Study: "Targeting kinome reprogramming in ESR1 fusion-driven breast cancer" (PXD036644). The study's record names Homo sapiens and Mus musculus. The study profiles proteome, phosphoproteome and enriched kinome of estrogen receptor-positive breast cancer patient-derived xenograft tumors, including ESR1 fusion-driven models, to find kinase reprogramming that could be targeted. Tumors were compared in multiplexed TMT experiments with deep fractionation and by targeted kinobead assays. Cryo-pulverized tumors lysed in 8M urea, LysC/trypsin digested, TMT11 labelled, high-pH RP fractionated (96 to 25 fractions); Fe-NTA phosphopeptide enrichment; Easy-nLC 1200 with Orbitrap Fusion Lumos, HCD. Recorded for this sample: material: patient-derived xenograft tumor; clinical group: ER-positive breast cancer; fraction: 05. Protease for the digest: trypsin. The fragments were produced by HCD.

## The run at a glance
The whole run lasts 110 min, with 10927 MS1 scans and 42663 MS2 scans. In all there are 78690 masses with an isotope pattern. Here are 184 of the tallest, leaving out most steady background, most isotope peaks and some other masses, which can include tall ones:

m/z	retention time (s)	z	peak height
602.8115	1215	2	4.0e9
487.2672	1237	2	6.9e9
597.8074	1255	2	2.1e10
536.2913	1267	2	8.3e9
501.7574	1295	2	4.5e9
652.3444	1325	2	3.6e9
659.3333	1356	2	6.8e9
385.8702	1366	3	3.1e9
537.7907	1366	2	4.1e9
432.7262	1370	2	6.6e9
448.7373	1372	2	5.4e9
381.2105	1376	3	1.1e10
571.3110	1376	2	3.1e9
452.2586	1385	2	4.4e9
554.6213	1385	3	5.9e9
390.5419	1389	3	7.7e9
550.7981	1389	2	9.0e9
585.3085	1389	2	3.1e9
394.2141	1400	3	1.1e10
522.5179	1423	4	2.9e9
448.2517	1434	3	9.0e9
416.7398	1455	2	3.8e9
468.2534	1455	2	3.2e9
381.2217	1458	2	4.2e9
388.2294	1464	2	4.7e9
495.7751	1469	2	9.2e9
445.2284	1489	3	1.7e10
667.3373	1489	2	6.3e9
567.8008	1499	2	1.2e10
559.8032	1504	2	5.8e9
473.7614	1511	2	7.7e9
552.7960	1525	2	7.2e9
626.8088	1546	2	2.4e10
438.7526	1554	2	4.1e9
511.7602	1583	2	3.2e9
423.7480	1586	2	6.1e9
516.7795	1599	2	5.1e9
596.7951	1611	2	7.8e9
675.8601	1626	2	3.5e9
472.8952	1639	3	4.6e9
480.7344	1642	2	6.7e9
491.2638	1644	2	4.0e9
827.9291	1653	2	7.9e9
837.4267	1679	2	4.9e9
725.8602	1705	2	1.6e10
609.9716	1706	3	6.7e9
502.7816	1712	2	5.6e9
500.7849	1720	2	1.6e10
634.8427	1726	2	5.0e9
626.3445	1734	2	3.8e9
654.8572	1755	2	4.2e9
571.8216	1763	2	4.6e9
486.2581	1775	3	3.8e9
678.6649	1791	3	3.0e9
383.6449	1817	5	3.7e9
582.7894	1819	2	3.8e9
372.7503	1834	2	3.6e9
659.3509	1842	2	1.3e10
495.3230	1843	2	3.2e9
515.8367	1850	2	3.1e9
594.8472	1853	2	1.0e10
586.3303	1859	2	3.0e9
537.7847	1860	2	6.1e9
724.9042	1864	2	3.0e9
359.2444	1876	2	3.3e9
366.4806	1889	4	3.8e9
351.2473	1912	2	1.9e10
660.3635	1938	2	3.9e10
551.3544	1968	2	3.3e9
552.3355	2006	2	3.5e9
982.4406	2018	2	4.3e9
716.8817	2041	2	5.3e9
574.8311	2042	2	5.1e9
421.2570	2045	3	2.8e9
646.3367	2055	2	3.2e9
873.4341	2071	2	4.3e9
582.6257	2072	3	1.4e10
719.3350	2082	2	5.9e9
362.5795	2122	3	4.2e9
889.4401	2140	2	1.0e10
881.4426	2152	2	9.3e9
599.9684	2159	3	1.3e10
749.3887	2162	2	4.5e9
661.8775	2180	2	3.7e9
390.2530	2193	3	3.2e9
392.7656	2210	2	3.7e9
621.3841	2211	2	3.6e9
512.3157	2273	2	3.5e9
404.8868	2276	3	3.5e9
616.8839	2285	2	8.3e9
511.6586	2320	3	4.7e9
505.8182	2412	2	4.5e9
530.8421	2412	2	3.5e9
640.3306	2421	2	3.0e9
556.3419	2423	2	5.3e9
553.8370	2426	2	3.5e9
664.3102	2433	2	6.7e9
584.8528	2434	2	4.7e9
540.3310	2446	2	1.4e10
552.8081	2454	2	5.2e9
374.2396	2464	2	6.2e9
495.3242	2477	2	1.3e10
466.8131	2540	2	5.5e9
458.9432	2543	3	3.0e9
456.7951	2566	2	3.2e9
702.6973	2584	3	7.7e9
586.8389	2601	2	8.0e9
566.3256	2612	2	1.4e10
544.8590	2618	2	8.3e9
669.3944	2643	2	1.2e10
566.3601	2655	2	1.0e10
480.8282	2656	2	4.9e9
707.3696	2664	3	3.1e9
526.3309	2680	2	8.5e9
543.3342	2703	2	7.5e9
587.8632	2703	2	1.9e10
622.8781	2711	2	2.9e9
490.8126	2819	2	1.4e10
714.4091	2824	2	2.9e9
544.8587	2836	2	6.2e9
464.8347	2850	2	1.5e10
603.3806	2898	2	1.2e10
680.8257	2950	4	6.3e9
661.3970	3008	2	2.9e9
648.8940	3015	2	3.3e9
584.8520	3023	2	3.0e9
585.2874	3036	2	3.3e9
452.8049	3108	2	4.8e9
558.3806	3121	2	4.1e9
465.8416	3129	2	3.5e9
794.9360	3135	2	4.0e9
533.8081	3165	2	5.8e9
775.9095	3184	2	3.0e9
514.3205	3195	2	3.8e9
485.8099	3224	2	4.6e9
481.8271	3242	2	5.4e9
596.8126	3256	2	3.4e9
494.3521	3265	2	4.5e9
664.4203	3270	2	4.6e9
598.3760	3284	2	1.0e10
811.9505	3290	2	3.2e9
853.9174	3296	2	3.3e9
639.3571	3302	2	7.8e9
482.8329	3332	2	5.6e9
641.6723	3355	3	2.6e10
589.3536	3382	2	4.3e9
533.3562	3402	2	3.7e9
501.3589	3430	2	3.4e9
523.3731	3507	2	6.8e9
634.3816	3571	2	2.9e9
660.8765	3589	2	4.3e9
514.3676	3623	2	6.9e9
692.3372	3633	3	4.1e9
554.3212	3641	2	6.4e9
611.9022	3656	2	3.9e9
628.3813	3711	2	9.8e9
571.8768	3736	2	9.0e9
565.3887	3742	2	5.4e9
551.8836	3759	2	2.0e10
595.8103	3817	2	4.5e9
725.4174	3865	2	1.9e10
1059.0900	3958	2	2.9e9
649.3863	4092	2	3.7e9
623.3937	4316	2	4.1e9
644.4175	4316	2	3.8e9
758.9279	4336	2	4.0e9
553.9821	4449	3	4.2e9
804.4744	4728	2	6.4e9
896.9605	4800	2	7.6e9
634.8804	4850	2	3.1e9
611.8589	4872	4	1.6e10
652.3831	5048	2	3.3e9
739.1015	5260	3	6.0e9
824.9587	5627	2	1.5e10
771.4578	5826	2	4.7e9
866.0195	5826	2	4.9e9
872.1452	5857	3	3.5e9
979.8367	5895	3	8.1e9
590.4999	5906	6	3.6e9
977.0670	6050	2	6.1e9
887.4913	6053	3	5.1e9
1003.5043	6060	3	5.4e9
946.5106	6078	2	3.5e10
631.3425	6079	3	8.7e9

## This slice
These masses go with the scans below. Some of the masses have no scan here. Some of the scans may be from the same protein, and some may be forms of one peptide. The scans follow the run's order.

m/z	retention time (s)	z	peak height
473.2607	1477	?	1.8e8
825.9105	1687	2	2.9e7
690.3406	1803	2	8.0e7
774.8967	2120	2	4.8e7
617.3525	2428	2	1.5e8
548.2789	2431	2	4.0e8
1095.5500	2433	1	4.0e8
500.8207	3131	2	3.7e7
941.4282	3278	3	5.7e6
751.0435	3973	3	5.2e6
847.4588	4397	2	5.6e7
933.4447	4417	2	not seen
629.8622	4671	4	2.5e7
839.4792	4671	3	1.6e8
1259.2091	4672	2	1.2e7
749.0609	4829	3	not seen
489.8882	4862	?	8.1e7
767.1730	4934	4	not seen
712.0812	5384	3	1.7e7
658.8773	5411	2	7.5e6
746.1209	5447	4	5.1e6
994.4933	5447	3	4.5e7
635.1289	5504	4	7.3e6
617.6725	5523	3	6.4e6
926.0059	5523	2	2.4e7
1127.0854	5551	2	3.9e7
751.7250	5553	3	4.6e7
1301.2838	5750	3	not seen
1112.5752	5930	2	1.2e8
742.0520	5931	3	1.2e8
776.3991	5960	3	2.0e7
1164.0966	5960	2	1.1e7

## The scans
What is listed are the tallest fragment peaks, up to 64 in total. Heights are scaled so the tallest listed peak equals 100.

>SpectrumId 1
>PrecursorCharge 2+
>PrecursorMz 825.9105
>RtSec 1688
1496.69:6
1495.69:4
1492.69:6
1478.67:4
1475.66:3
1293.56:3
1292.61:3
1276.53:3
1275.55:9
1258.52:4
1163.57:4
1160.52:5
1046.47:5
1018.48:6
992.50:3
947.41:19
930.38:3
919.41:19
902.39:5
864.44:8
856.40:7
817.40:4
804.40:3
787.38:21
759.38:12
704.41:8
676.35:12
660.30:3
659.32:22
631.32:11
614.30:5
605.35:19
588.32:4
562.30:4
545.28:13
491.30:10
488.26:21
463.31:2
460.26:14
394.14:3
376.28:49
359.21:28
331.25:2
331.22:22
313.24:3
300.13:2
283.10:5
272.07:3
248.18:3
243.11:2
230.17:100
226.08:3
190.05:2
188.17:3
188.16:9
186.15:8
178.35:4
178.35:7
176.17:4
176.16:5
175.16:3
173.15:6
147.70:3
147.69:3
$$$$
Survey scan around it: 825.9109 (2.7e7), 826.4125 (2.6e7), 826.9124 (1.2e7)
Interpretation: (+229.16)-EEGNQC(+57.02)VNDK(+229.16) - 99%
Source protein: Sperm-associated antigen 1 (SPAG1, Q07617)
Ions assigned:
376.28,y(1)
491.30,y(2)
605.35,y(3)
704.41,y(4)
864.44,y(5)
992.50,y(6)
1163.57,y(8)
1292.61,y(9)
359.21,b(1)
488.26,b(2)
545.28,b(3)
659.32,b(4)
787.38,b(5)
947.41,b(6)
1046.47,b(7)
1160.52,b(8)
1275.55,b(9)
588.32,y(3)-NH3
930.38,b(6)-NH3
1258.52,b(9)-NH3
331.22,a(1)
460.26,a(2)
631.32,a(4)
759.38,a(5)
919.41,a(6)
1018.48,a(7)
817.40,prec-NH3++
243.11,int(NQ)
300.13,int(GNQ)
230.17,tag ion

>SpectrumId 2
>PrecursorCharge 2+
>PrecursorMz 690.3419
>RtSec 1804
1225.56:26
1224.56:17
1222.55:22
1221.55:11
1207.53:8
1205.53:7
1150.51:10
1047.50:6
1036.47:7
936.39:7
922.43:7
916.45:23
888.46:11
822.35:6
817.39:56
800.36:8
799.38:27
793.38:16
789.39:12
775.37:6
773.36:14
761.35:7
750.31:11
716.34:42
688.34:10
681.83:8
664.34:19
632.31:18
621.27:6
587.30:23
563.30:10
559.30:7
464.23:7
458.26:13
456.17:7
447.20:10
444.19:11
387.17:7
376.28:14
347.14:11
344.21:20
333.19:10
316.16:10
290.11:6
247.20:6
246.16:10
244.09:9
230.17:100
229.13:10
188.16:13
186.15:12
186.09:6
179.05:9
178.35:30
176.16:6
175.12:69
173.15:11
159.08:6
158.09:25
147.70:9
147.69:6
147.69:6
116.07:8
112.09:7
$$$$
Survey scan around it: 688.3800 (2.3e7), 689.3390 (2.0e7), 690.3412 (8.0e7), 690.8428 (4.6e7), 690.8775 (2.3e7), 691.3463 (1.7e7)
Interpretation: (+229.16)-NNEETVMSAR - 99%
Source protein: Nuclear speckle splicing regulatory protein 1 (NSRP1, Q9H0G5)
Ions assigned:
175.12,y(1)
246.16,y(2)
333.19,y(3)
464.23,y(4)
563.30,y(5)
664.34,y(6)
793.38,y(7)
922.43,y(8)
1036.47,y(9)
344.21,b(1)
458.26,b(2)
587.30,b(3)
716.34,b(4)
817.39,b(5)
916.45,b(6)
1047.50,b(7)
158.09,y(1)-NH3
229.13,y(2)-NH3
316.16,y(3)-NH3
447.20,y(4)-NH3
775.37,y(7)-H2O
799.38,b(5)-H2O
800.36,b(5)-NH3
559.30,a(3)
688.34,a(4)
789.39,a(5)
888.46,a(6)
681.83,prec-NH3++
159.08,int(SA)
244.09,int(NE)
112.09,immonium R-NH3
230.17,tag ion

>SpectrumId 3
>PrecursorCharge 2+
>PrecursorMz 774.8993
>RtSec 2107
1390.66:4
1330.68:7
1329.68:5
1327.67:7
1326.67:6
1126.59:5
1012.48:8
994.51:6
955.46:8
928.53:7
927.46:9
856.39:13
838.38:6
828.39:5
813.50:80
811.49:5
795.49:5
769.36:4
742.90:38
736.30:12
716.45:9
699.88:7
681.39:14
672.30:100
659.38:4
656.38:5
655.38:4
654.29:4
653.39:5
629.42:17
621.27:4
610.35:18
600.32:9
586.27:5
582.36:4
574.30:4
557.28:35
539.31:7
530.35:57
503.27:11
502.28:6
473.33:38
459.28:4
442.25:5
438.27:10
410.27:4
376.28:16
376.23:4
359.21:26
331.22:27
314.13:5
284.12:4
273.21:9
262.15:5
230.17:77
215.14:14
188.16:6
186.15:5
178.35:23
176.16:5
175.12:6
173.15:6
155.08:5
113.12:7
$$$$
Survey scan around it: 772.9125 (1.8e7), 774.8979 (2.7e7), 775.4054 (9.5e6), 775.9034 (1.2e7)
Interpretation: (+229.16)-EM(+15.99)DDPSVGPK(+229.16) - 99%
Source protein: Splicing factor 3B subunit 2 (SF3B2, Q13435)
Ions assigned:
376.28,y(1)
473.33,y(2)
530.35,y(3)
629.42,y(4)
716.45,y(5)
813.50,y(6)
928.53,y(7)
359.21,b(1)
621.27,b(3)
736.30,b(4)
795.49,y(6)-H2O
1126.59,y(9)-CH4SO
442.25,b(2)-CH4SO
557.28,b(3)-CH4SO
672.30,b(4)-CH4SO
769.36,b(5)-CH4SO
856.39,b(6)-CH4SO
955.46,b(7)-CH4SO
1012.48,b(8)-CH4SO
331.22,a(1)
742.90,prec-CH4SO++
230.17,tag ion

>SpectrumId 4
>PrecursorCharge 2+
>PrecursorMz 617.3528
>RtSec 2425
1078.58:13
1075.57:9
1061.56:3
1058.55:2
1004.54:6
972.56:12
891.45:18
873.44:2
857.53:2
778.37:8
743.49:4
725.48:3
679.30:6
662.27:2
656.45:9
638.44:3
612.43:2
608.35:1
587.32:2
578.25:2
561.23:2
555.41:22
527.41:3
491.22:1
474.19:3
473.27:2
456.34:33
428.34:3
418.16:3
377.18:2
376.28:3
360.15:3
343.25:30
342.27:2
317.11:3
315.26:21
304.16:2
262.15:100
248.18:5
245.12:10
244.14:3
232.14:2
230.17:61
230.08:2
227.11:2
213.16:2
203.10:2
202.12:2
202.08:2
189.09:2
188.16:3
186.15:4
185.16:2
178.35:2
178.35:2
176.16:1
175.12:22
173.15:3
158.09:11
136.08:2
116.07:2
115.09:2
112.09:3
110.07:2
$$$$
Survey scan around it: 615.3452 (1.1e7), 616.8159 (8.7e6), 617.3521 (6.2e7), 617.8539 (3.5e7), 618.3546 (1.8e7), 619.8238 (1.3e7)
Interpretation: (+229.16)-ILVTSNDSR - 99%
Source protein: WD repeat-containing protein 44 (WDR44, Q5JSH3)
Ions assigned:
175.12,y(1)
262.15,y(2)
377.18,y(3)
491.22,y(4)
578.25,y(5)
679.30,y(6)
778.37,y(7)
891.45,y(8)
343.25,b(1)
456.34,b(2)
555.41,b(3)
656.45,b(4)
743.49,b(5)
857.53,b(6)
972.56,b(7)
158.09,y(1)-NH3
244.14,y(2)-H2O
245.12,y(2)-NH3
360.15,y(3)-NH3
474.19,y(4)-NH3
561.23,y(5)-NH3
662.27,y(6)-NH3
873.44,y(8)-H2O
638.44,b(4)-H2O
725.48,b(5)-H2O
315.26,a(1)
428.34,a(2)
527.41,a(3)
608.35,prec-H2O++
185.16,int(LV-CO)
189.09,int(TS)
202.08,int(SN)
213.16,int(LV)
230.08,int(ND)
317.11,int(SND)
418.16,int(TSND)
112.09,immonium R-NH3
230.17,tag ion

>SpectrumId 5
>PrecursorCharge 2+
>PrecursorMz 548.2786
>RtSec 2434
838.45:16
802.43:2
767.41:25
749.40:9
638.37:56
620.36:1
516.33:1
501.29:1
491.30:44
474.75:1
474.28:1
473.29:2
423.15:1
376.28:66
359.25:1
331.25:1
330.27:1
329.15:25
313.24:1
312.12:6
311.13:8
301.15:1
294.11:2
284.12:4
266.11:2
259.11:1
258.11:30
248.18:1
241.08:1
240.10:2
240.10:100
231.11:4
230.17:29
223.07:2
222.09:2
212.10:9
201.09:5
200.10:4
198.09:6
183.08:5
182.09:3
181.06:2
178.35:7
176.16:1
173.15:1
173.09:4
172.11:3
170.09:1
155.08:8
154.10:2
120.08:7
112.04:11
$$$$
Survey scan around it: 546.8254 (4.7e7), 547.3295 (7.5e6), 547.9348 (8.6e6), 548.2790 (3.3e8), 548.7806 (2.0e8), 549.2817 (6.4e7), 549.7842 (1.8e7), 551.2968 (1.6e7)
Interpretation: (+42.01)-SQAEFDK(+229.16) - 99%
Source protein: Acyl-CoA-binding protein (Dbi, P31786, Mus musculus)
Ions assigned:
376.28,y(1)
491.30,y(2)
638.37,y(3)
767.41,y(4)
838.45,y(5)
258.11,b(2)
329.15,b(3)
359.25,y(1)-NH3
473.29,y(2)-H2O
474.28,y(2)-NH3
620.36,y(3)-H2O
749.40,y(4)-H2O
474.75,y(6)-H2O++
240.10,b(2)-H2O
241.08,b(2)-NH3
311.13,b(3)-H2O
312.12,b(3)-NH3
301.15,a(3)
172.11,int(QA-CO)
173.09,int(AE-CO)
183.08,int(AE-H2O)
200.10,int(QA)
201.09,int(AE)
120.08,immonium F
230.17,tag ion

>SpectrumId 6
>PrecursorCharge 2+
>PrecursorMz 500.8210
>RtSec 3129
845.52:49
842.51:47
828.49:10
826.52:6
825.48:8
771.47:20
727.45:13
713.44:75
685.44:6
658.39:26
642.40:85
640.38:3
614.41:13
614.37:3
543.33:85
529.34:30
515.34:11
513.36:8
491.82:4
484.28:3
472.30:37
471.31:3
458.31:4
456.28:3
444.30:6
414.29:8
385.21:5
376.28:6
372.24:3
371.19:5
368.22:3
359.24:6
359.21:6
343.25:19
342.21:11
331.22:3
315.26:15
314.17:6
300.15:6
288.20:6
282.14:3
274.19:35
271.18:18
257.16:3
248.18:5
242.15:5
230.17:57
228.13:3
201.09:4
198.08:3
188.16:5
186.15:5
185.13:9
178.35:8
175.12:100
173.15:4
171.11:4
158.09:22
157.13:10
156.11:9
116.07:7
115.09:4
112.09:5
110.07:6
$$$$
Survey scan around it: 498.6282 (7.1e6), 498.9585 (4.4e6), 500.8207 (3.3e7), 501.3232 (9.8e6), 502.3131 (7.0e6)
Interpretation: (+229.16)-LEAVALR - 99%
Source protein: Sorting nexin-30 (SNX30, Q5VWJ9)
Ions assigned:
175.12,y(1)
288.20,y(2)
359.24,y(3)
458.31,y(4)
529.34,y(5)
658.39,y(6)
343.25,b(1)
472.30,b(2)
543.33,b(3)
642.40,b(4)
713.44,b(5)
826.52,b(6)
158.09,y(1)-NH3
271.18,y(2)-NH3
342.21,y(3)-NH3
640.38,y(6)-H2O
315.26,a(1)
444.30,a(2)
515.34,a(3)
614.41,a(4)
685.44,a(5)
491.82,prec-H2O++
157.13,int(AL-CO)
171.11,int(AV)
185.13,int(AL)
201.09,int(EA)
242.15,int(AVA)
282.14,int(EAV-H2O)
300.15,int(EAV)
371.19,int(EAVA)
112.09,immonium R-NH3
230.17,tag ion

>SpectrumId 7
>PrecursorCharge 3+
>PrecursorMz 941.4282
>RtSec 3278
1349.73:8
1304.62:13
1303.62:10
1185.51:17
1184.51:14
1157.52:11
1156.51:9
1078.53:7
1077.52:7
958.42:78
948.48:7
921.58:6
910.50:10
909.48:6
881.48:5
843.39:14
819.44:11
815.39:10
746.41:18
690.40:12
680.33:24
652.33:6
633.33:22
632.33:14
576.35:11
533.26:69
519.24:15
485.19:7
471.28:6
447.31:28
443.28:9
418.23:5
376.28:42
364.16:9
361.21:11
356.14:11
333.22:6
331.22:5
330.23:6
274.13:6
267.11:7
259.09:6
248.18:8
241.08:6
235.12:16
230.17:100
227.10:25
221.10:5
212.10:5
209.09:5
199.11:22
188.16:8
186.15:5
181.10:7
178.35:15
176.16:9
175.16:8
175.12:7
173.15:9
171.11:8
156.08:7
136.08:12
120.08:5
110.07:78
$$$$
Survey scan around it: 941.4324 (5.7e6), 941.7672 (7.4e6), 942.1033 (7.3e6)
Interpretation: (+229.16)-MGDFYDPEHPTPEEEENEAK(+229.16) - 99%
Source protein: Histone-lysine N-methyltransferase SETD2 (SETD2, Q9BYW2)
Ions assigned:
376.28,y(1)
447.31,y(2)
576.35,y(3)
690.40,y(4)
819.44,y(5)
948.48,y(6)
1077.52,y(7)
1303.62,y(9)
361.21,b(1)
418.23,b(2)
533.26,b(3)
680.33,b(4)
843.39,b(5)
958.42,b(6)
1184.51,b(8)
333.22,a(1)
652.33,a(4)
815.39,a(5)
1156.51,a(8)
171.11,int(PT-CO)
181.10,int(PT-H2O)
199.11,int(PT)
209.09,int(PE-H2O)
227.10,int(PE)
235.12,int(HP)
241.08,int(EE-H2O)
259.09,int(EE)
267.11,int(EH)
356.14,int(PEE)
364.16,int(PEH)
485.19,int(PEEE)
110.07,immonium H
120.08,immonium F
136.08,immonium Y
230.17,tag ion
1078.53,y(7) iso1
1157.52,a(8) iso1
1185.51,b(8) iso1
1304.62,y(9) iso1

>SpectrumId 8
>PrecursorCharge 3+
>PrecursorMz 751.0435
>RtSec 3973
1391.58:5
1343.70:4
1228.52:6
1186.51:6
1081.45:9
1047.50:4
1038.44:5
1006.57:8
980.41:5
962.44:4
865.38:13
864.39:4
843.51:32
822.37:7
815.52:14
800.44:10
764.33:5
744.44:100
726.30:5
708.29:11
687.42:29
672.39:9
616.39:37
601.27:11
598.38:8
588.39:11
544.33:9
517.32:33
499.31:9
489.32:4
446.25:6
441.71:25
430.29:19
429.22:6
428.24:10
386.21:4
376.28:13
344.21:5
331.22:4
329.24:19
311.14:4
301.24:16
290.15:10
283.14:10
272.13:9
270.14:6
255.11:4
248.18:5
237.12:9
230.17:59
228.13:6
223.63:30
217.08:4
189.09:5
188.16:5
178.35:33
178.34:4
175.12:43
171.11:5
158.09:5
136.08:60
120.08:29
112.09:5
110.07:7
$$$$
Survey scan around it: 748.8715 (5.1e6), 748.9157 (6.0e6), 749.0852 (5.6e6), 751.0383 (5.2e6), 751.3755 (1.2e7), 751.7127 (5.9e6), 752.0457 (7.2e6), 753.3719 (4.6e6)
Interpretation: (+229.16)-VTSVAGVYFTDTYGDRDR - 99%
Source protein: TRPM8 channel-associated factor 2 (TCAF2, A6NFQ2)
Ions assigned:
175.12,y(1)
290.15,y(2)
446.25,y(3)
223.63,y(3)++
441.71,y(7)++
329.24,b(1)
430.29,b(2)
517.32,b(3)
616.39,b(4)
687.42,b(5)
744.44,b(6)
843.51,b(7)
1006.57,b(8)
158.09,y(1)-NH3
272.13,y(2)-H2O
428.24,y(3)-H2O
429.22,y(3)-NH3
601.27,y(5)-NH3
764.33,y(6)-NH3
864.39,y(7)-H2O
865.38,y(7)-NH3
980.41,y(8)-NH3
1081.45,y(9)-NH3
1228.52,y(10)-NH3
1391.58,y(11)-NH3
499.31,b(3)-H2O
598.38,b(4)-H2O
301.24,a(1)
489.32,a(3)
588.39,a(4)
815.52,a(7)
171.11,int(VA)
189.09,int(TS)
217.08,int(TD)
228.13,int(VAG)
283.14,int(YF-CO)
311.14,int(YF)
112.09,immonium R-NH3
120.08,immonium F
136.08,immonium Y
230.17,tag ion

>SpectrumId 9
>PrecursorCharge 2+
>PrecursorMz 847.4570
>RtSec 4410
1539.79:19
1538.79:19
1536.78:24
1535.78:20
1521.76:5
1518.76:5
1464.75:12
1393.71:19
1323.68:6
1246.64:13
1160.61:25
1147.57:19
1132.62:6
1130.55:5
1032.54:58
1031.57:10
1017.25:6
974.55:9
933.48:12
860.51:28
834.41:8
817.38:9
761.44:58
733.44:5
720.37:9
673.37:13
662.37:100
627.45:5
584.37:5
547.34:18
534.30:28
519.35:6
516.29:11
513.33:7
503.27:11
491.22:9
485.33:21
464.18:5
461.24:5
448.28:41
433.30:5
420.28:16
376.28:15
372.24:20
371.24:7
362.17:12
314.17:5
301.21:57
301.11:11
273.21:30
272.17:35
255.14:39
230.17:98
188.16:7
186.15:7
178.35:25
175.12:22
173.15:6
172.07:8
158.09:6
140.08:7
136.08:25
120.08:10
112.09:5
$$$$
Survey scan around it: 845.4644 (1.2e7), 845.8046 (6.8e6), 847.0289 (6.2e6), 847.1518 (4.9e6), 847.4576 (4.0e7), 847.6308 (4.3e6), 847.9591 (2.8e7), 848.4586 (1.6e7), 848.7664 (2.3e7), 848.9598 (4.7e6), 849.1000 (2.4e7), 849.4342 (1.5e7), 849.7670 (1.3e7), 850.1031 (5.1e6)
Interpretation: (+229.16)-AFVDVVNGEYVPR - 99%
Source protein: Unconventional prefoldin RPB5 interactor 1 (URI1, O94763)
Ions assigned:
175.12,y(1)
272.17,y(2)
371.24,y(3)
534.30,y(4)
720.37,y(6)
834.41,y(7)
933.48,y(8)
1032.54,y(9)
1147.57,y(10)
1246.64,y(11)
1393.71,y(12)
301.21,b(1)
448.28,b(2)
547.34,b(3)
662.37,b(4)
761.44,b(5)
860.51,b(6)
974.55,b(7)
1031.57,b(8)
1160.61,b(9)
1323.68,b(10)
158.09,y(1)-NH3
255.14,y(2)-NH3
516.29,y(4)-H2O
817.38,y(7)-NH3
1130.55,y(10)-NH3
273.21,a(1)
420.28,a(2)
519.35,a(3)
733.44,a(5)
1132.62,a(9)
172.07,int(NG)
301.11,int(NGE)
314.17,int(VDV)
362.17,int(FVD)
461.24,int(FVDV)
464.18,int(NGEY)
112.09,immonium R-NH3
120.08,immonium F
136.08,immonium Y
230.17,tag ion

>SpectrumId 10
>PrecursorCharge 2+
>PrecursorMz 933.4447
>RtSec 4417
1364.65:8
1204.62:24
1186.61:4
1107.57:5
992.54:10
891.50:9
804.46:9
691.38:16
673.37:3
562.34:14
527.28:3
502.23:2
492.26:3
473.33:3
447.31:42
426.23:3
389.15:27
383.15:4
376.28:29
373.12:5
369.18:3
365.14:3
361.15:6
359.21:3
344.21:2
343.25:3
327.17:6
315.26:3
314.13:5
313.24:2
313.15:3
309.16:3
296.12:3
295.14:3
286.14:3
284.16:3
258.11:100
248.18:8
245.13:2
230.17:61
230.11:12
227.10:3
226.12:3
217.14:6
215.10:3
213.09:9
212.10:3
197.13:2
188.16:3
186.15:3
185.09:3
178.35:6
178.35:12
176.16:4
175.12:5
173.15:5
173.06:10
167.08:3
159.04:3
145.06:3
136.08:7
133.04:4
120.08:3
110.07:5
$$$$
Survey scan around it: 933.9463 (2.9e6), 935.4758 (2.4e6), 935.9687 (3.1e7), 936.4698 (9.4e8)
Interpretation: unknown

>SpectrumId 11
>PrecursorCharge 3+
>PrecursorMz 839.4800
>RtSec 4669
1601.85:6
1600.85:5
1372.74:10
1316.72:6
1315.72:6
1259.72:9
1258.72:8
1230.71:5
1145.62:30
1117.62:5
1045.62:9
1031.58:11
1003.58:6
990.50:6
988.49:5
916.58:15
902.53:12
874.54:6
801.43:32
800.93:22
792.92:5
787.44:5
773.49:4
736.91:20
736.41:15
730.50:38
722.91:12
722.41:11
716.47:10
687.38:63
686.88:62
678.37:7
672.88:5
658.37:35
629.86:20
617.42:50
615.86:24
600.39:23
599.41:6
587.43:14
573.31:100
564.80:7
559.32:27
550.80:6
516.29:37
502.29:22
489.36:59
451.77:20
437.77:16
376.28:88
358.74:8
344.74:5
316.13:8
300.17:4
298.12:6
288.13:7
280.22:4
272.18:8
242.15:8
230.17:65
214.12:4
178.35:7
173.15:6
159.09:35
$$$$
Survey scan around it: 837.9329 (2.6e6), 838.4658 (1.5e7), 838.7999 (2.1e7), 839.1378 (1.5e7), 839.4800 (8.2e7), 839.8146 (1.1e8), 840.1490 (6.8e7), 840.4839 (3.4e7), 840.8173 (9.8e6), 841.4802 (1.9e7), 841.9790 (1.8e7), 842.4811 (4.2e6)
Interpretation: (+229.16)-K(+229.16)EGEENIGGVEWLQIK(+229.16) - 99%
Source protein: General transcription factor 3C polypeptide 6 (GTF3C6, Q969F1)
Ions assigned:
376.28,y(1)
489.36,y(2)
617.42,y(3)
730.50,y(4)
916.58,y(5)
1045.62,y(6)
587.43,b(1)
716.47,b(2)
358.74,b(2)++
773.49,b(3)
902.53,b(4)
451.77,b(4)++
1031.58,b(5)
516.29,b(5)++
1145.62,b(6)
573.31,b(6)++
629.86,b(7)++
1315.72,b(8)
658.37,b(8)++
1372.74,b(9)
686.88,b(9)++
736.41,b(10)++
1600.85,b(11)
800.93,b(11)++
599.41,y(3)-H2O
600.39,y(3)-NH3
564.80,b(6)-NH3++
678.37,b(9)-NH3++
874.54,a(4)
1003.58,a(5)
1117.62,a(6)
1258.72,prec++
214.12,int(GGV)
242.15,int(LQ)
272.18,int(WL-CO)
288.13,int(EW-CO)
298.12,int(EW-H2O)
300.17,int(WL)
316.13,int(EW)
159.09,immonium W
230.17,tag ion
687.38,b(9)++ iso1
736.91,b(10)++ iso1
801.43,b(11)++ iso1
1316.72,b(8) iso1
1601.85,b(11) iso1

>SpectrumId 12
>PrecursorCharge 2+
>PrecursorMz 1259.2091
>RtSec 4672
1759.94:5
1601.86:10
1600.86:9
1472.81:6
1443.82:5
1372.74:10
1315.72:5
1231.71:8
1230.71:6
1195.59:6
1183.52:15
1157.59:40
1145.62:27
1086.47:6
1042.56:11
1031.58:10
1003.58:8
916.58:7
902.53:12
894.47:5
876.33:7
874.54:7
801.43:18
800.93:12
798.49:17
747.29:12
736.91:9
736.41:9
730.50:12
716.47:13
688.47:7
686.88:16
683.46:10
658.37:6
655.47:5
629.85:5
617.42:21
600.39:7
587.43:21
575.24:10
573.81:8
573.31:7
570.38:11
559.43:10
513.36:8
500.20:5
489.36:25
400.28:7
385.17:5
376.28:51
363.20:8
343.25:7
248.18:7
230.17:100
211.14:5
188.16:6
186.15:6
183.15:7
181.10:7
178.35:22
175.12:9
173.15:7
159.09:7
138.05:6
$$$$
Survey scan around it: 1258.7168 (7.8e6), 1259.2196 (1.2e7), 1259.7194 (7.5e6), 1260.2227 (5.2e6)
Interpretation: (+229.16)-K(+229.16)EGEENIGGVEWLQIK(+229.16) with an M+1 precursor - 90%
Source protein: General transcription factor 3C polypeptide 6 (GTF3C6, Q969F1)
Ions assigned:
376.28,y(1)
489.36,y(2)
617.42,y(3)
730.50,y(4)
916.58,y(5)
587.43,b(1)
716.47,b(2)
902.53,b(4)
1031.58,b(5)
1145.62,b(6)
1315.72,b(8)
658.37,b(8)++
1372.74,b(9)
686.88,b(9)++
736.41,b(10)++
1600.86,b(11)
800.93,b(11)++
600.39,y(3)-NH3
559.43,a(1)
688.47,a(2)
874.54,a(4)
1003.58,a(5)
159.09,immonium W
230.17,tag ion
736.91,b(10)++ iso1
801.43,b(11)++ iso1
1601.86,b(11) iso1

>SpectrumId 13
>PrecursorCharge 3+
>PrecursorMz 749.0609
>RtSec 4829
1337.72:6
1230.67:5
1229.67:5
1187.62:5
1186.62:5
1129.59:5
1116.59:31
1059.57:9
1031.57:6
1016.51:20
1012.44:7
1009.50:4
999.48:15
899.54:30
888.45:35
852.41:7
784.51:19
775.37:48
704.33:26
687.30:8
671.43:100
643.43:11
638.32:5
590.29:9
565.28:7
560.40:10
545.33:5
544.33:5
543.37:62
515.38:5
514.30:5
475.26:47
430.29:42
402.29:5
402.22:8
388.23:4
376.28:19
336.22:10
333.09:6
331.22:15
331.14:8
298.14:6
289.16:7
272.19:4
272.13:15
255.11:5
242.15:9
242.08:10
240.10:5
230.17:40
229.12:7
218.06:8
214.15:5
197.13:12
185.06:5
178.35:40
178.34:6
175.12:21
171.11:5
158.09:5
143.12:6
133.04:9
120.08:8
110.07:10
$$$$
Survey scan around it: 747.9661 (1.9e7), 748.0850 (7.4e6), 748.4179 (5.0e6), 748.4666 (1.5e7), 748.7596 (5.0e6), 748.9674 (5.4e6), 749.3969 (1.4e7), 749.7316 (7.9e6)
Interpretation: (+229.16)-TVLQIDC(+57.02)GLQLANDSVNR - 99%
Source protein: Sperm-associated antigen 1 (SPAG1, Q07617)
Ions assigned:
175.12,y(1)
289.16,y(2)
388.23,y(3)
475.26,y(4)
590.29,y(5)
704.33,y(6)
775.37,y(7)
888.45,y(8)
1016.51,y(9)
1129.59,y(10)
1186.62,y(11)
331.22,b(1)
430.29,b(2)
543.37,b(3)
671.43,b(4)
784.51,b(5)
899.54,b(6)
1059.57,b(7)
1116.59,b(8)
1229.67,b(9)
158.09,y(1)-NH3
272.13,y(2)-NH3
687.30,y(6)-NH3
999.48,y(9)-NH3
402.29,a(2)
515.38,a(3)
643.43,a(4)
1031.57,a(7)
143.12,int(GL-CO)
171.11,int(GL)
214.15,int(LQ-CO)
218.06,int(C(+57.02)G)
229.12,int(ID)
242.15,int(LQ)
331.14,int(C(+57.02)GL)
333.09,int(DC(+57.02)G)
133.04,immonium C(cam)
230.17,tag ion
1187.62,y(11) iso1
1230.67,b(9) iso1

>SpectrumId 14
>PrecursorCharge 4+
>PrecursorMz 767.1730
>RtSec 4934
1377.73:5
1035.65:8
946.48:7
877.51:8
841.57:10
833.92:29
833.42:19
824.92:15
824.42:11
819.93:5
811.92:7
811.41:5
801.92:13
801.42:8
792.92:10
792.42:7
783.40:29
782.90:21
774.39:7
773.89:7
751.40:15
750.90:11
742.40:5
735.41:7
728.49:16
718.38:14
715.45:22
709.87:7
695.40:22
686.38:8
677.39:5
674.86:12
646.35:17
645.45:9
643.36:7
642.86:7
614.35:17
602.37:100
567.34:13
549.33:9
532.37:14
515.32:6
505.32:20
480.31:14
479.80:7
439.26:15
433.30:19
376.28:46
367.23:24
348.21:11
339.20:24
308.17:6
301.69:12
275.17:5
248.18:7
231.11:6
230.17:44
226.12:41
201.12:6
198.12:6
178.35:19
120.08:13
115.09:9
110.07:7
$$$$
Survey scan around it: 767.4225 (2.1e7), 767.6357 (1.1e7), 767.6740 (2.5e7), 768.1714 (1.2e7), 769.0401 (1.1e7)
Interpretation: (+229.16)-K(+229.16)IEEAM(+15.99)DGSETPQLFTVLPEK(+229.16) - 99%
Source protein: Splicing factor 3B subunit 2 (SF3B2, Q13435)
Ions assigned:
376.28,y(1)
505.32,y(2)
602.37,y(3)
301.69,y(3)++
715.45,y(4)
479.80,b(4)++
515.32,b(5)++
646.35,b(7)++
674.86,b(8)++
718.38,b(9)++
782.90,b(10)++
833.42,b(11)++
773.89,b(10)-H2O++
824.42,b(11)-H2O++
339.20,int(PQL)
439.26,int(VLPE)
120.08,immonium F
230.17,tag ion
774.39,b(10)-H2O++ iso1
783.40,b(10)++ iso1
824.92,b(11)-H2O++ iso1
833.92,b(11)++ iso1

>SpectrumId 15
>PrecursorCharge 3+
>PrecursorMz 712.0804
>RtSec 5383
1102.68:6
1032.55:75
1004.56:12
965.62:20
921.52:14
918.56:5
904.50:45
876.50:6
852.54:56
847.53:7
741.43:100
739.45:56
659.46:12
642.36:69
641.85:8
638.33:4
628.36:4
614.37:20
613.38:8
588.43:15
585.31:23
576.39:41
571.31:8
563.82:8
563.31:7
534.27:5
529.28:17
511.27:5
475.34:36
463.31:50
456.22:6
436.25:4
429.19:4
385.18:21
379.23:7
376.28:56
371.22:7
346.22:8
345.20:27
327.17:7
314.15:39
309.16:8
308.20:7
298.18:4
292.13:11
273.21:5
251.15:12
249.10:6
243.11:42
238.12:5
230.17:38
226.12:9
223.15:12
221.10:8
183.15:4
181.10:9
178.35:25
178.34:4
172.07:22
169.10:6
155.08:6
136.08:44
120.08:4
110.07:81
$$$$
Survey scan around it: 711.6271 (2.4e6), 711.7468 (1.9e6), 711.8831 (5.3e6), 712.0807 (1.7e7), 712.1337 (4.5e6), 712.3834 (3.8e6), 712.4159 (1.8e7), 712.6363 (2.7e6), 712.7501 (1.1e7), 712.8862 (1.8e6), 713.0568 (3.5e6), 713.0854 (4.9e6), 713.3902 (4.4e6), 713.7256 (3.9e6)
Interpretation: (+229.16)-DPSLVYQHLLYLSK(+229.16) - 99%
Source protein: Sperm-associated antigen 1 (SPAG1, Q07617)
Ions assigned:
376.28,y(1)
463.31,y(2)
576.39,y(3)
739.45,y(4)
852.54,y(5)
965.62,y(6)
1102.68,y(7)
345.20,b(1)
529.28,b(3)
642.36,b(4)
741.43,b(5)
904.50,b(6)
1032.55,b(7)
585.31,b(8)++
641.85,b(9)++
223.15,y(2)-H2O++
511.27,b(3)-H2O
614.37,a(4)
876.50,a(6)
1004.56,a(7)
251.15,int(HL)
292.13,int(YQ)
298.18,int(PSL)
429.19,int(YQH)
110.07,immonium H
136.08,immonium Y
230.17,tag ion

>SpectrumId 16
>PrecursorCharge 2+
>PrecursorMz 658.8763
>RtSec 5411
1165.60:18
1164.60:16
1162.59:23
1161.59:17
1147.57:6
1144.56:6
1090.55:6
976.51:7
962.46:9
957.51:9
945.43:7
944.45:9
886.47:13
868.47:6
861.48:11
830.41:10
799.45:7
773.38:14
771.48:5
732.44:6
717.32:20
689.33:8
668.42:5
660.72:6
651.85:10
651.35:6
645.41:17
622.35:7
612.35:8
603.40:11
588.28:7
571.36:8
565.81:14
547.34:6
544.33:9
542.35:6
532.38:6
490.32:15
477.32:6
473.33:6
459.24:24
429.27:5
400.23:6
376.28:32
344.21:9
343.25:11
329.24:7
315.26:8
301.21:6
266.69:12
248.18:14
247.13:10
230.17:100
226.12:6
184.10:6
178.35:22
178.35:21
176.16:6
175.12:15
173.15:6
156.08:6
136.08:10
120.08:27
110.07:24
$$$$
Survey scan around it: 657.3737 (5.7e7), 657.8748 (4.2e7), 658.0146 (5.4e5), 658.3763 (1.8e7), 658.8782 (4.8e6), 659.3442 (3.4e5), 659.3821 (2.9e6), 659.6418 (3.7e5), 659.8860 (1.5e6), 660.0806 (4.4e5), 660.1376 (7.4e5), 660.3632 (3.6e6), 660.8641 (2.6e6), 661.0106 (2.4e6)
Interpretation: no reliable match

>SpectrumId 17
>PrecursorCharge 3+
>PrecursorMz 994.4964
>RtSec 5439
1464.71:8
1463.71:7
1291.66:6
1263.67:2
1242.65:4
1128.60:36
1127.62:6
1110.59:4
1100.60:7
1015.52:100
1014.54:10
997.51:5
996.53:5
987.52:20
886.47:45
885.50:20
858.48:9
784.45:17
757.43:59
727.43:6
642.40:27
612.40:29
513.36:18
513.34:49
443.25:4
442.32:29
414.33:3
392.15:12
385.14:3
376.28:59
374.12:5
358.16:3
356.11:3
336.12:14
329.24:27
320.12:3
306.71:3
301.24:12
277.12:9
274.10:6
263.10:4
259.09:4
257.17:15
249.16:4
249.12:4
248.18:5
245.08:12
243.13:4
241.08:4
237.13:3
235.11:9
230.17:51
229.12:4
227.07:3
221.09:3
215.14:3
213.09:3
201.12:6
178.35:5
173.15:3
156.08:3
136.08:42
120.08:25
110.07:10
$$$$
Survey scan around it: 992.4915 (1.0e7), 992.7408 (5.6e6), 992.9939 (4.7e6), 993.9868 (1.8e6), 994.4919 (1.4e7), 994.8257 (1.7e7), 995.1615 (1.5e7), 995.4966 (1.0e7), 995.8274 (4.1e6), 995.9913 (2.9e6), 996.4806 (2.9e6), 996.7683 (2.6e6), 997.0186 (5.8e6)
Interpretation: (+229.16)-VLAEDEELYGDFEDLETGDVHK(+229.16) - 99%
Source protein: Ribosome biogenesis protein BMS1 homolog (BMS1, Q14692)
Ions assigned:
376.28,y(1)
513.34,y(2)
257.17,y(2)++
612.40,y(3)
306.71,y(3)++
727.43,y(4)
784.45,y(5)
885.50,y(6)
443.25,y(6)++
1014.54,y(7)
1127.62,y(8)
1242.65,y(9)
329.24,b(1)
442.32,b(2)
513.36,b(3)
642.40,b(4)
757.43,b(5)
886.47,b(6)
1015.52,b(7)
1128.60,b(8)
1291.66,b(9)
1463.71,b(11)
996.53,y(7)-H2O
997.51,b(7)-H2O
1110.59,b(8)-H2O
301.24,a(1)
414.33,a(2)
858.48,a(6)
987.52,a(7)
1100.60,a(8)
1263.67,a(9)
201.12,int(DL-CO)
215.14,int(EL-CO)
221.09,int(YG)
227.07,int(ED-H2O)
229.12,int(DL)
235.11,int(DF-CO)
237.13,int(VH)
241.08,int(EE-H2O)
243.13,int(EL)
245.08,int(ED)
249.12,int(FE-CO)
259.09,int(EE)
263.10,int(DF)
274.10,int(TGD)
277.12,int(FE)
320.12,int(GDF)
336.12,int(YGD)
356.11,int(EDE-H2O)
358.16,int(EDL)
374.12,int(EDE)
392.15,int(DFE)
110.07,immonium H
120.08,immonium F
136.08,immonium Y
230.17,tag ion
1464.71,b(11) iso1

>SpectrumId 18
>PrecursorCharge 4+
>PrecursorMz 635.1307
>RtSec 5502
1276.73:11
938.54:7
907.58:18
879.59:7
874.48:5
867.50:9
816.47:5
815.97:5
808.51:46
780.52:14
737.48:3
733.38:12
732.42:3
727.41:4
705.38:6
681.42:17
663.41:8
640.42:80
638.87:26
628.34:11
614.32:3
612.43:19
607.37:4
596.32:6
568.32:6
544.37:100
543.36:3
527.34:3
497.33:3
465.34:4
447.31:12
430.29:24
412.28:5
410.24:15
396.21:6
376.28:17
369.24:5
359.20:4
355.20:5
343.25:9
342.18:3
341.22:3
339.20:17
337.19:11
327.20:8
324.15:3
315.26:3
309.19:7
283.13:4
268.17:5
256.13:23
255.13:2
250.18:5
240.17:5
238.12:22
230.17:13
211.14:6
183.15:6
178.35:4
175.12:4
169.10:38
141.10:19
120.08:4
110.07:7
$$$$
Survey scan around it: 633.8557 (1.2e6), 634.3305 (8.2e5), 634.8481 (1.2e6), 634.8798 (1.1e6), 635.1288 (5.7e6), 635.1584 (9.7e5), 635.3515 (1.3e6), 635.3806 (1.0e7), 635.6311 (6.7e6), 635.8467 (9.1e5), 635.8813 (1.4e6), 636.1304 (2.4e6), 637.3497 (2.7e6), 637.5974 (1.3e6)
Interpretation: (+229.16)-LSPIPAVPASVPLQAWHPAK(+229.16) - 99%
Source protein: Sperm-associated antigen 1 (SPAG1, Q07617)
Ions assigned:
376.28,y(1)
447.31,y(2)
544.37,y(3)
681.42,y(4)
341.22,y(4)++
867.50,y(5)
938.54,y(6)
1276.73,y(9)
638.87,y(9)++
815.97,y(13)++
732.42,y(19)+++
343.25,b(1)
430.29,b(2)
527.34,b(3)
640.42,b(4)
737.48,b(5)
808.51,b(6)
907.58,b(7)
663.41,y(4)-H2O
412.28,b(2)-H2O
315.26,a(1)
612.43,a(4)
780.52,a(6)
879.59,a(7)
141.10,int(PA-CO)
169.10,int(PA)
183.15,int(PI-CO)
211.14,int(PI)
238.12,int(PAS-H2O)
256.13,int(PAS)
268.17,int(PAV)
324.15,int(WH)
339.20,int(PLQ)
355.20,int(VPAS)
410.24,int(PLQA)
596.32,int(PLQAW)
733.38,int(PLQAWH)
110.07,immonium H
230.17,tag ion
816.47,y(13)++ iso1

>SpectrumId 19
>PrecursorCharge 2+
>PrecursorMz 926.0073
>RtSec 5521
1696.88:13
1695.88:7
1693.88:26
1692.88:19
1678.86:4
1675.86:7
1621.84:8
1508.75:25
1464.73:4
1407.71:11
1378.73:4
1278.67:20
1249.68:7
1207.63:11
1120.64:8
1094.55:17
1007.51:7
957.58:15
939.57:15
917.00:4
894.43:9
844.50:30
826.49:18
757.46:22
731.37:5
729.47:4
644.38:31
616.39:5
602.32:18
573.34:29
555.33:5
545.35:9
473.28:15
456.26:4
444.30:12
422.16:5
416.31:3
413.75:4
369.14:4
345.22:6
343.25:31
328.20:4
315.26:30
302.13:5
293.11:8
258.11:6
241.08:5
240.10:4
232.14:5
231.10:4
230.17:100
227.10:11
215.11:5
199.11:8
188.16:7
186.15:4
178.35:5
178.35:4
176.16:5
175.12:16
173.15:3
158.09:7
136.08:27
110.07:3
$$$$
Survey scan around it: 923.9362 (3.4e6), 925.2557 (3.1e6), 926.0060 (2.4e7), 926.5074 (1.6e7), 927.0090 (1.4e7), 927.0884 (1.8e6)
Interpretation: (+229.16)-LTEALSLYEEQLGR - 99%
Source protein: Spermine synthase (SMS, P52788)
Ions assigned:
175.12,y(1)
232.14,y(2)
345.22,y(3)
473.28,y(4)
602.32,y(5)
731.37,y(6)
894.43,y(7)
1007.51,y(8)
1094.55,y(9)
1207.63,y(10)
1278.67,y(11)
1407.71,y(12)
1508.75,y(13)
343.25,b(1)
444.30,b(2)
573.34,b(3)
644.38,b(4)
757.46,b(5)
844.50,b(6)
957.58,b(7)
1120.64,b(8)
1249.68,b(9)
1378.73,b(10)
158.09,y(1)-NH3
215.11,y(2)-NH3
328.20,y(3)-NH3
456.26,y(4)-NH3
555.33,b(3)-H2O
826.49,b(6)-H2O
939.57,b(7)-H2O
315.26,a(1)
416.31,a(2)
545.35,a(3)
616.39,a(4)
729.47,a(5)
917.00,prec-H2O++
231.10,int(TE)
240.10,int(EQ-H2O)
258.11,int(EQ)
293.11,int(YE)
302.13,int(TEA)
422.16,int(YEE)
136.08,immonium Y
230.17,tag ion

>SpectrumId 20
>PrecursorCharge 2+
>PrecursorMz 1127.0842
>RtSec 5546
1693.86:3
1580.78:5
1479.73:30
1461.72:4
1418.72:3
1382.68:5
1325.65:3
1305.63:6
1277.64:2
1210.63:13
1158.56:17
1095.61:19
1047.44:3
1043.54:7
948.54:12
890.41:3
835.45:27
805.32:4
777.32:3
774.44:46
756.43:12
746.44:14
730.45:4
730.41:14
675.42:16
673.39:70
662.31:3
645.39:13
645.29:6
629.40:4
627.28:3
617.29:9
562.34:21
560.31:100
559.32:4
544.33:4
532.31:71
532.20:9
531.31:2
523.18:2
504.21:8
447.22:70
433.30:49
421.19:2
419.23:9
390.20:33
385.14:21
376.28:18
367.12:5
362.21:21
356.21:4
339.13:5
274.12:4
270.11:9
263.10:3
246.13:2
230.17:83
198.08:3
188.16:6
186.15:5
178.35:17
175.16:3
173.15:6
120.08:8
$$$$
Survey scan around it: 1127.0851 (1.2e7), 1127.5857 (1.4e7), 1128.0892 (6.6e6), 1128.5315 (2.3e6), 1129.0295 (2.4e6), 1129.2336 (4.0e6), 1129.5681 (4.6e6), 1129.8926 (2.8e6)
Interpretation: (+229.16)-C(+57.02)GILTPGDDFLC(+57.02)LEGK(+229.16) - 99%
Source protein: Plasma membrane calcium-transporting ATPase 4 (ATP2B4, P23634)
Ions assigned:
376.28,y(1)
433.30,y(2)
562.34,y(3)
675.42,y(4)
835.45,y(5)
948.54,y(6)
1095.61,y(7)
1210.63,y(8)
1325.65,y(9)
1382.68,y(10)
1479.73,y(11)
1580.78,y(12)
1693.86,y(13)
390.20,b(1)
447.22,b(2)
560.31,b(3)
673.39,b(4)
774.44,b(5)
1043.54,b(8)
1158.56,b(9)
1305.63,b(10)
1418.72,b(11)
544.33,y(3)-H2O
1461.72,y(11)-H2O
756.43,b(5)-H2O
362.21,a(1)
419.23,a(2)
532.31,a(3)
645.39,a(4)
746.44,a(5)
1277.64,a(10)
246.13,int(LC(+57.02)-CO)
263.10,int(DF)
270.11,int(PGD)
274.12,int(LC(+57.02))
385.14,int(PGDD)
421.19,int(FLC(+57.02))
532.20,int(PGDDF)
645.29,int(PGDDFL)
120.08,immonium F
230.17,tag ion

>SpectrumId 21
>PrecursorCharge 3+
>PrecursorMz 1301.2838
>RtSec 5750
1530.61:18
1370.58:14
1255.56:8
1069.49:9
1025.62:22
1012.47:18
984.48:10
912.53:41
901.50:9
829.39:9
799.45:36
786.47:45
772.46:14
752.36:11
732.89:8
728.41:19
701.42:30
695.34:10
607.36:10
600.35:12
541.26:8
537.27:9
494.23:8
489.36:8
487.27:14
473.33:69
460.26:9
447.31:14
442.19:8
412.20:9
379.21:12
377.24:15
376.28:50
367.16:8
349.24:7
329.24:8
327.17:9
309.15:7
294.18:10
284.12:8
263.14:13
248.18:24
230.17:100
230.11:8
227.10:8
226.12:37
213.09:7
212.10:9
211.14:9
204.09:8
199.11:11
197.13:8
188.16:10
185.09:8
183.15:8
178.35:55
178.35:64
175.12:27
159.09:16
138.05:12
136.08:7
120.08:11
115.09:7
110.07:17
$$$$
Interpretation: (+229.16)-FC(+57.02)ASGPYGGEDC(+57.02)PQWMVPITISTSEDPNQAK(+229.16) with an M+1 precursor - 90%
Source protein: Puromycin-sensitive aminopeptidase (Npepps, Q11011, Mus musculus)
Ions assigned:
376.28,y(1)
447.31,y(2)
786.47,y(5)
901.50,y(6)
377.24,b(1)
537.27,b(2)
695.34,b(4)
752.36,b(5)
1012.47,b(7)
1069.49,b(8)
1255.56,b(10)
1370.58,b(11)
1530.61,b(12)
349.24,a(1)
984.48,a(7)
412.20,int(PQW)
120.08,immonium F
136.08,immonium Y
159.09,immonium W
230.17,tag ion

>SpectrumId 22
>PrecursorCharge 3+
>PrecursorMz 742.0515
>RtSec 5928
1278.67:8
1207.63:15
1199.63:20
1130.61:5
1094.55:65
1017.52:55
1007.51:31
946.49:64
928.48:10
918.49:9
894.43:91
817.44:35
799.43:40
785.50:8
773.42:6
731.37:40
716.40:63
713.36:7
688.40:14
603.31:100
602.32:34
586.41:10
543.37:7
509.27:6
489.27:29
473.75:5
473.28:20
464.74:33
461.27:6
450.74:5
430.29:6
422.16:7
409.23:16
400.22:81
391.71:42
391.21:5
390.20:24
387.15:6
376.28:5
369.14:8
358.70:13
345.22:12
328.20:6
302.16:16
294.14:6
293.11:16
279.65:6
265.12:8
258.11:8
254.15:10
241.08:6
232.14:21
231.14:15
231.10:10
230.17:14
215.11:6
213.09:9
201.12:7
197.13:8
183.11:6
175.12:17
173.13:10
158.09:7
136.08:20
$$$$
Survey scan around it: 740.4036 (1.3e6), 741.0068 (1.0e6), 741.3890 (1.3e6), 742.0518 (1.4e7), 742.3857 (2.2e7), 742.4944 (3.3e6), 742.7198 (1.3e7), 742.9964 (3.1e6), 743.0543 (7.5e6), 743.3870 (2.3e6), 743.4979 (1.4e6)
Compared with scan 19, the neutral mass is about 373.13 Da heavier. Shared peaks include that scan's y(4), y(5), y(6), y(7), y(8), y(9), y(10) and y(11). Shifted by that mass: that scan's b(1) to 716.40 (b(4) here), b(2) to 817.44 (b(5) here), b(3) to 946.49 (b(6) here), b(4) to 1017.52 (b(7) here), b(5) to 1130.61 (b(8) here).
Interpretation: (+229.16)-C(+57.02)VNLTEALSLYEEQLGR - 99%
Source protein: Spermine synthase (SMS, P52788)
Ions assigned:
175.12,y(1)
232.14,y(2)
345.22,y(3)
473.28,y(4)
602.32,y(5)
731.37,y(6)
894.43,y(7)
1007.51,y(8)
1094.55,y(9)
1207.63,y(10)
1278.67,y(11)
390.20,b(1)
489.27,b(2)
603.31,b(3)
716.40,b(4)
817.44,b(5)
946.49,b(6)
1017.52,b(7)
1130.61,b(8)
158.09,y(1)-NH3
215.11,y(2)-NH3
328.20,y(3)-NH3
713.36,y(6)-H2O
799.43,b(5)-H2O
928.48,b(6)-H2O
1199.63,b(9)-H2O
461.27,a(2)
688.40,a(4)
918.49,a(6)
173.13,int(LS-CO)
183.11,int(LS-H2O)
201.12,int(LS)
213.09,int(TE-H2O)
231.10,int(TE)
258.11,int(EQ)
265.12,int(YE-CO)
293.11,int(YE)
369.14,int(EEQ-H2O)
387.15,int(EEQ)
422.16,int(YEE)
136.08,immonium Y
230.17,tag ion

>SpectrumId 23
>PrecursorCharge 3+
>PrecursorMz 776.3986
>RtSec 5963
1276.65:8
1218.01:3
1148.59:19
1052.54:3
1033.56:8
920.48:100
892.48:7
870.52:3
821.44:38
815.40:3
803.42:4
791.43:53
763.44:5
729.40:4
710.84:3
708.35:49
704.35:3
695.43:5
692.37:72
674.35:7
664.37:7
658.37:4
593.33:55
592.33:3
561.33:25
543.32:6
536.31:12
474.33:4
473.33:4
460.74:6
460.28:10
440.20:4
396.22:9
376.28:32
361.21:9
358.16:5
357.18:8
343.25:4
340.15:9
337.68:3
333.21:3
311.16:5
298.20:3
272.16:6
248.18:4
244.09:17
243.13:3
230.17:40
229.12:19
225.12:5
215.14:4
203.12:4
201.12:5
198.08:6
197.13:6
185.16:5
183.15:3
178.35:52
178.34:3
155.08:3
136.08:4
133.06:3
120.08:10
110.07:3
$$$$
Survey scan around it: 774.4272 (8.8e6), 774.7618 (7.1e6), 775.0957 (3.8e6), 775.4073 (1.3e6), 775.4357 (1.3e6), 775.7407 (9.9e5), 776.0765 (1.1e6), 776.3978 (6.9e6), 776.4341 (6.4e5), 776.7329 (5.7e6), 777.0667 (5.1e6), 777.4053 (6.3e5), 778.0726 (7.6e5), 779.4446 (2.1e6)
Interpretation: (+229.16)-MVTMVEIDQMVIDGC(+57.02)K(+229.16) - 99%
Source protein: Spermine synthase (SMS, P52788)
Ions assigned:
376.28,y(1)
536.31,y(2)
593.33,y(3)
708.35,y(4)
821.44,y(5)
361.21,b(1)
460.28,b(2)
561.33,b(3)
692.37,b(4)
791.43,b(5)
920.48,b(6)
1033.56,b(7)
1148.59,b(8)
1276.65,b(9)
803.42,y(5)-H2O
543.32,b(3)-H2O
674.35,b(4)-H2O
333.21,a(1)
664.37,a(4)
763.44,a(5)
892.48,a(6)
201.12,int(VT)
215.14,int(EI-CO)
225.12,int(EI-H2O)
229.12,int(VE)
243.13,int(EI)
244.09,int(DQ)
340.15,int(EID-H2O)
357.18,int(IDQ)
358.16,int(EID)
230.17,tag ion

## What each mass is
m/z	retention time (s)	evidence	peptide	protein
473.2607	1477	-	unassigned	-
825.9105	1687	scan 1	(+229.16)-EEGNQC(+57.02)VNDK(+229.16)	SPAG1
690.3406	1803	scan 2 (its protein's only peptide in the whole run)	(+229.16)-NNEETVMSAR	NSRP1 (rests on one peptide)
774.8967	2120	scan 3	(+229.16)-EM(+15.99)DDPSVGPK(+229.16)	SF3B2
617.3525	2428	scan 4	(+229.16)-ILVTSNDSR	WDR44
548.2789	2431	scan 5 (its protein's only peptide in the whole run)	(+42.01)-SQAEFDK(+229.16)	Dbi (rests on one peptide)
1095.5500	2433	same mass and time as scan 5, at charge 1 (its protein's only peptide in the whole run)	(+42.01)-SQAEFDK(+229.16)	Dbi (rests on one peptide)
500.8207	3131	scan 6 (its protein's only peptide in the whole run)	(+229.16)-LEAVALR	SNX30 (rests on one peptide)
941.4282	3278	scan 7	(+229.16)-MGDFYDPEHPTPEEEENEAK(+229.16)	SETD2
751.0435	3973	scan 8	(+229.16)-VTSVAGVYFTDTYGDRDR	TCAF2
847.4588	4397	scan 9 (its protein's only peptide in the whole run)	(+229.16)-AFVDVVNGEYVPR	URI1 (rests on one peptide)
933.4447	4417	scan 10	unassigned	-
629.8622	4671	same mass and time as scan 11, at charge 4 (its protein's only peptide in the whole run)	(+229.16)-K(+229.16)EGEENIGGVEWLQIK(+229.16)	GTF3C6 (rests on one peptide)
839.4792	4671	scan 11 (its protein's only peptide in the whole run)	(+229.16)-K(+229.16)EGEENIGGVEWLQIK(+229.16)	GTF3C6 (rests on one peptide)
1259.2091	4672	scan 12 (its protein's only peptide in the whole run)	(+229.16)-K(+229.16)EGEENIGGVEWLQIK(+229.16) with an M+1 precursor	GTF3C6 (rests on one peptide)
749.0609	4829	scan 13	(+229.16)-TVLQIDC(+57.02)GLQLANDSVNR	SPAG1
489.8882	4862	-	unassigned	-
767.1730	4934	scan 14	(+229.16)-K(+229.16)IEEAM(+15.99)DGSETPQLFTVLPEK(+229.16)	SF3B2
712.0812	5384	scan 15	(+229.16)-DPSLVYQHLLYLSK(+229.16)	SPAG1
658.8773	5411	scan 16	unassigned	-
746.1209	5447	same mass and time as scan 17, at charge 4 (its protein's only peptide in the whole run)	(+229.16)-VLAEDEELYGDFEDLETGDVHK(+229.16)	BMS1 (rests on one peptide)
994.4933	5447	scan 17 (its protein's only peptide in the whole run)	(+229.16)-VLAEDEELYGDFEDLETGDVHK(+229.16)	BMS1 (rests on one peptide)
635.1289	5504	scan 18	(+229.16)-LSPIPAVPASVPLQAWHPAK(+229.16)	SPAG1
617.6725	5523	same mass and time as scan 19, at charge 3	(+229.16)-LTEALSLYEEQLGR	SMS
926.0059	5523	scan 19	(+229.16)-LTEALSLYEEQLGR	SMS
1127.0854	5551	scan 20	(+229.16)-C(+57.02)GILTPGDDFLC(+57.02)LEGK(+229.16)	ATP2B4
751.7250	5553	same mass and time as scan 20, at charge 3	(+229.16)-C(+57.02)GILTPGDDFLC(+57.02)LEGK(+229.16)	ATP2B4
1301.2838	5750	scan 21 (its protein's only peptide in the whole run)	(+229.16)-FC(+57.02)ASGPYGGEDC(+57.02)PQWMVPITISTSEDPNQAK(+229.16) with an M+1 precursor	Npepps (rests on one peptide)
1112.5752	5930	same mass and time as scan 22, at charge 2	(+229.16)-C(+57.02)VNLTEALSLYEEQLGR	SMS
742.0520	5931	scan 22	(+229.16)-C(+57.02)VNLTEALSLYEEQLGR	SMS
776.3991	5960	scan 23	(+229.16)-MVTMVEIDQMVIDGC(+57.02)K(+229.16)	SMS
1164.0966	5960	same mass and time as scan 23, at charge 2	(+229.16)-MVTMVEIDQMVIDGC(+57.02)K(+229.16)	SMS

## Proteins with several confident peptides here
- Scans 1, 13, 15 and 18: 4 peptides of Sperm-associated antigen 1 (SPAG1, Q07617). These scans cover residues 546-563, 580-599, 628-637 and 865-878 of its 926 residues.
- Scans 3 and 14: 2 peptides of Splicing factor 3B subunit 2 (SF3B2, Q13435). These scans cover residues 259-268 and 770-790 of its 895 residues.
- Scans 19, 22 and 23: 3 peptides of Spermine synthase (SMS, P52788). These scans cover residues 215-230 and 318-334 of its 366 residues.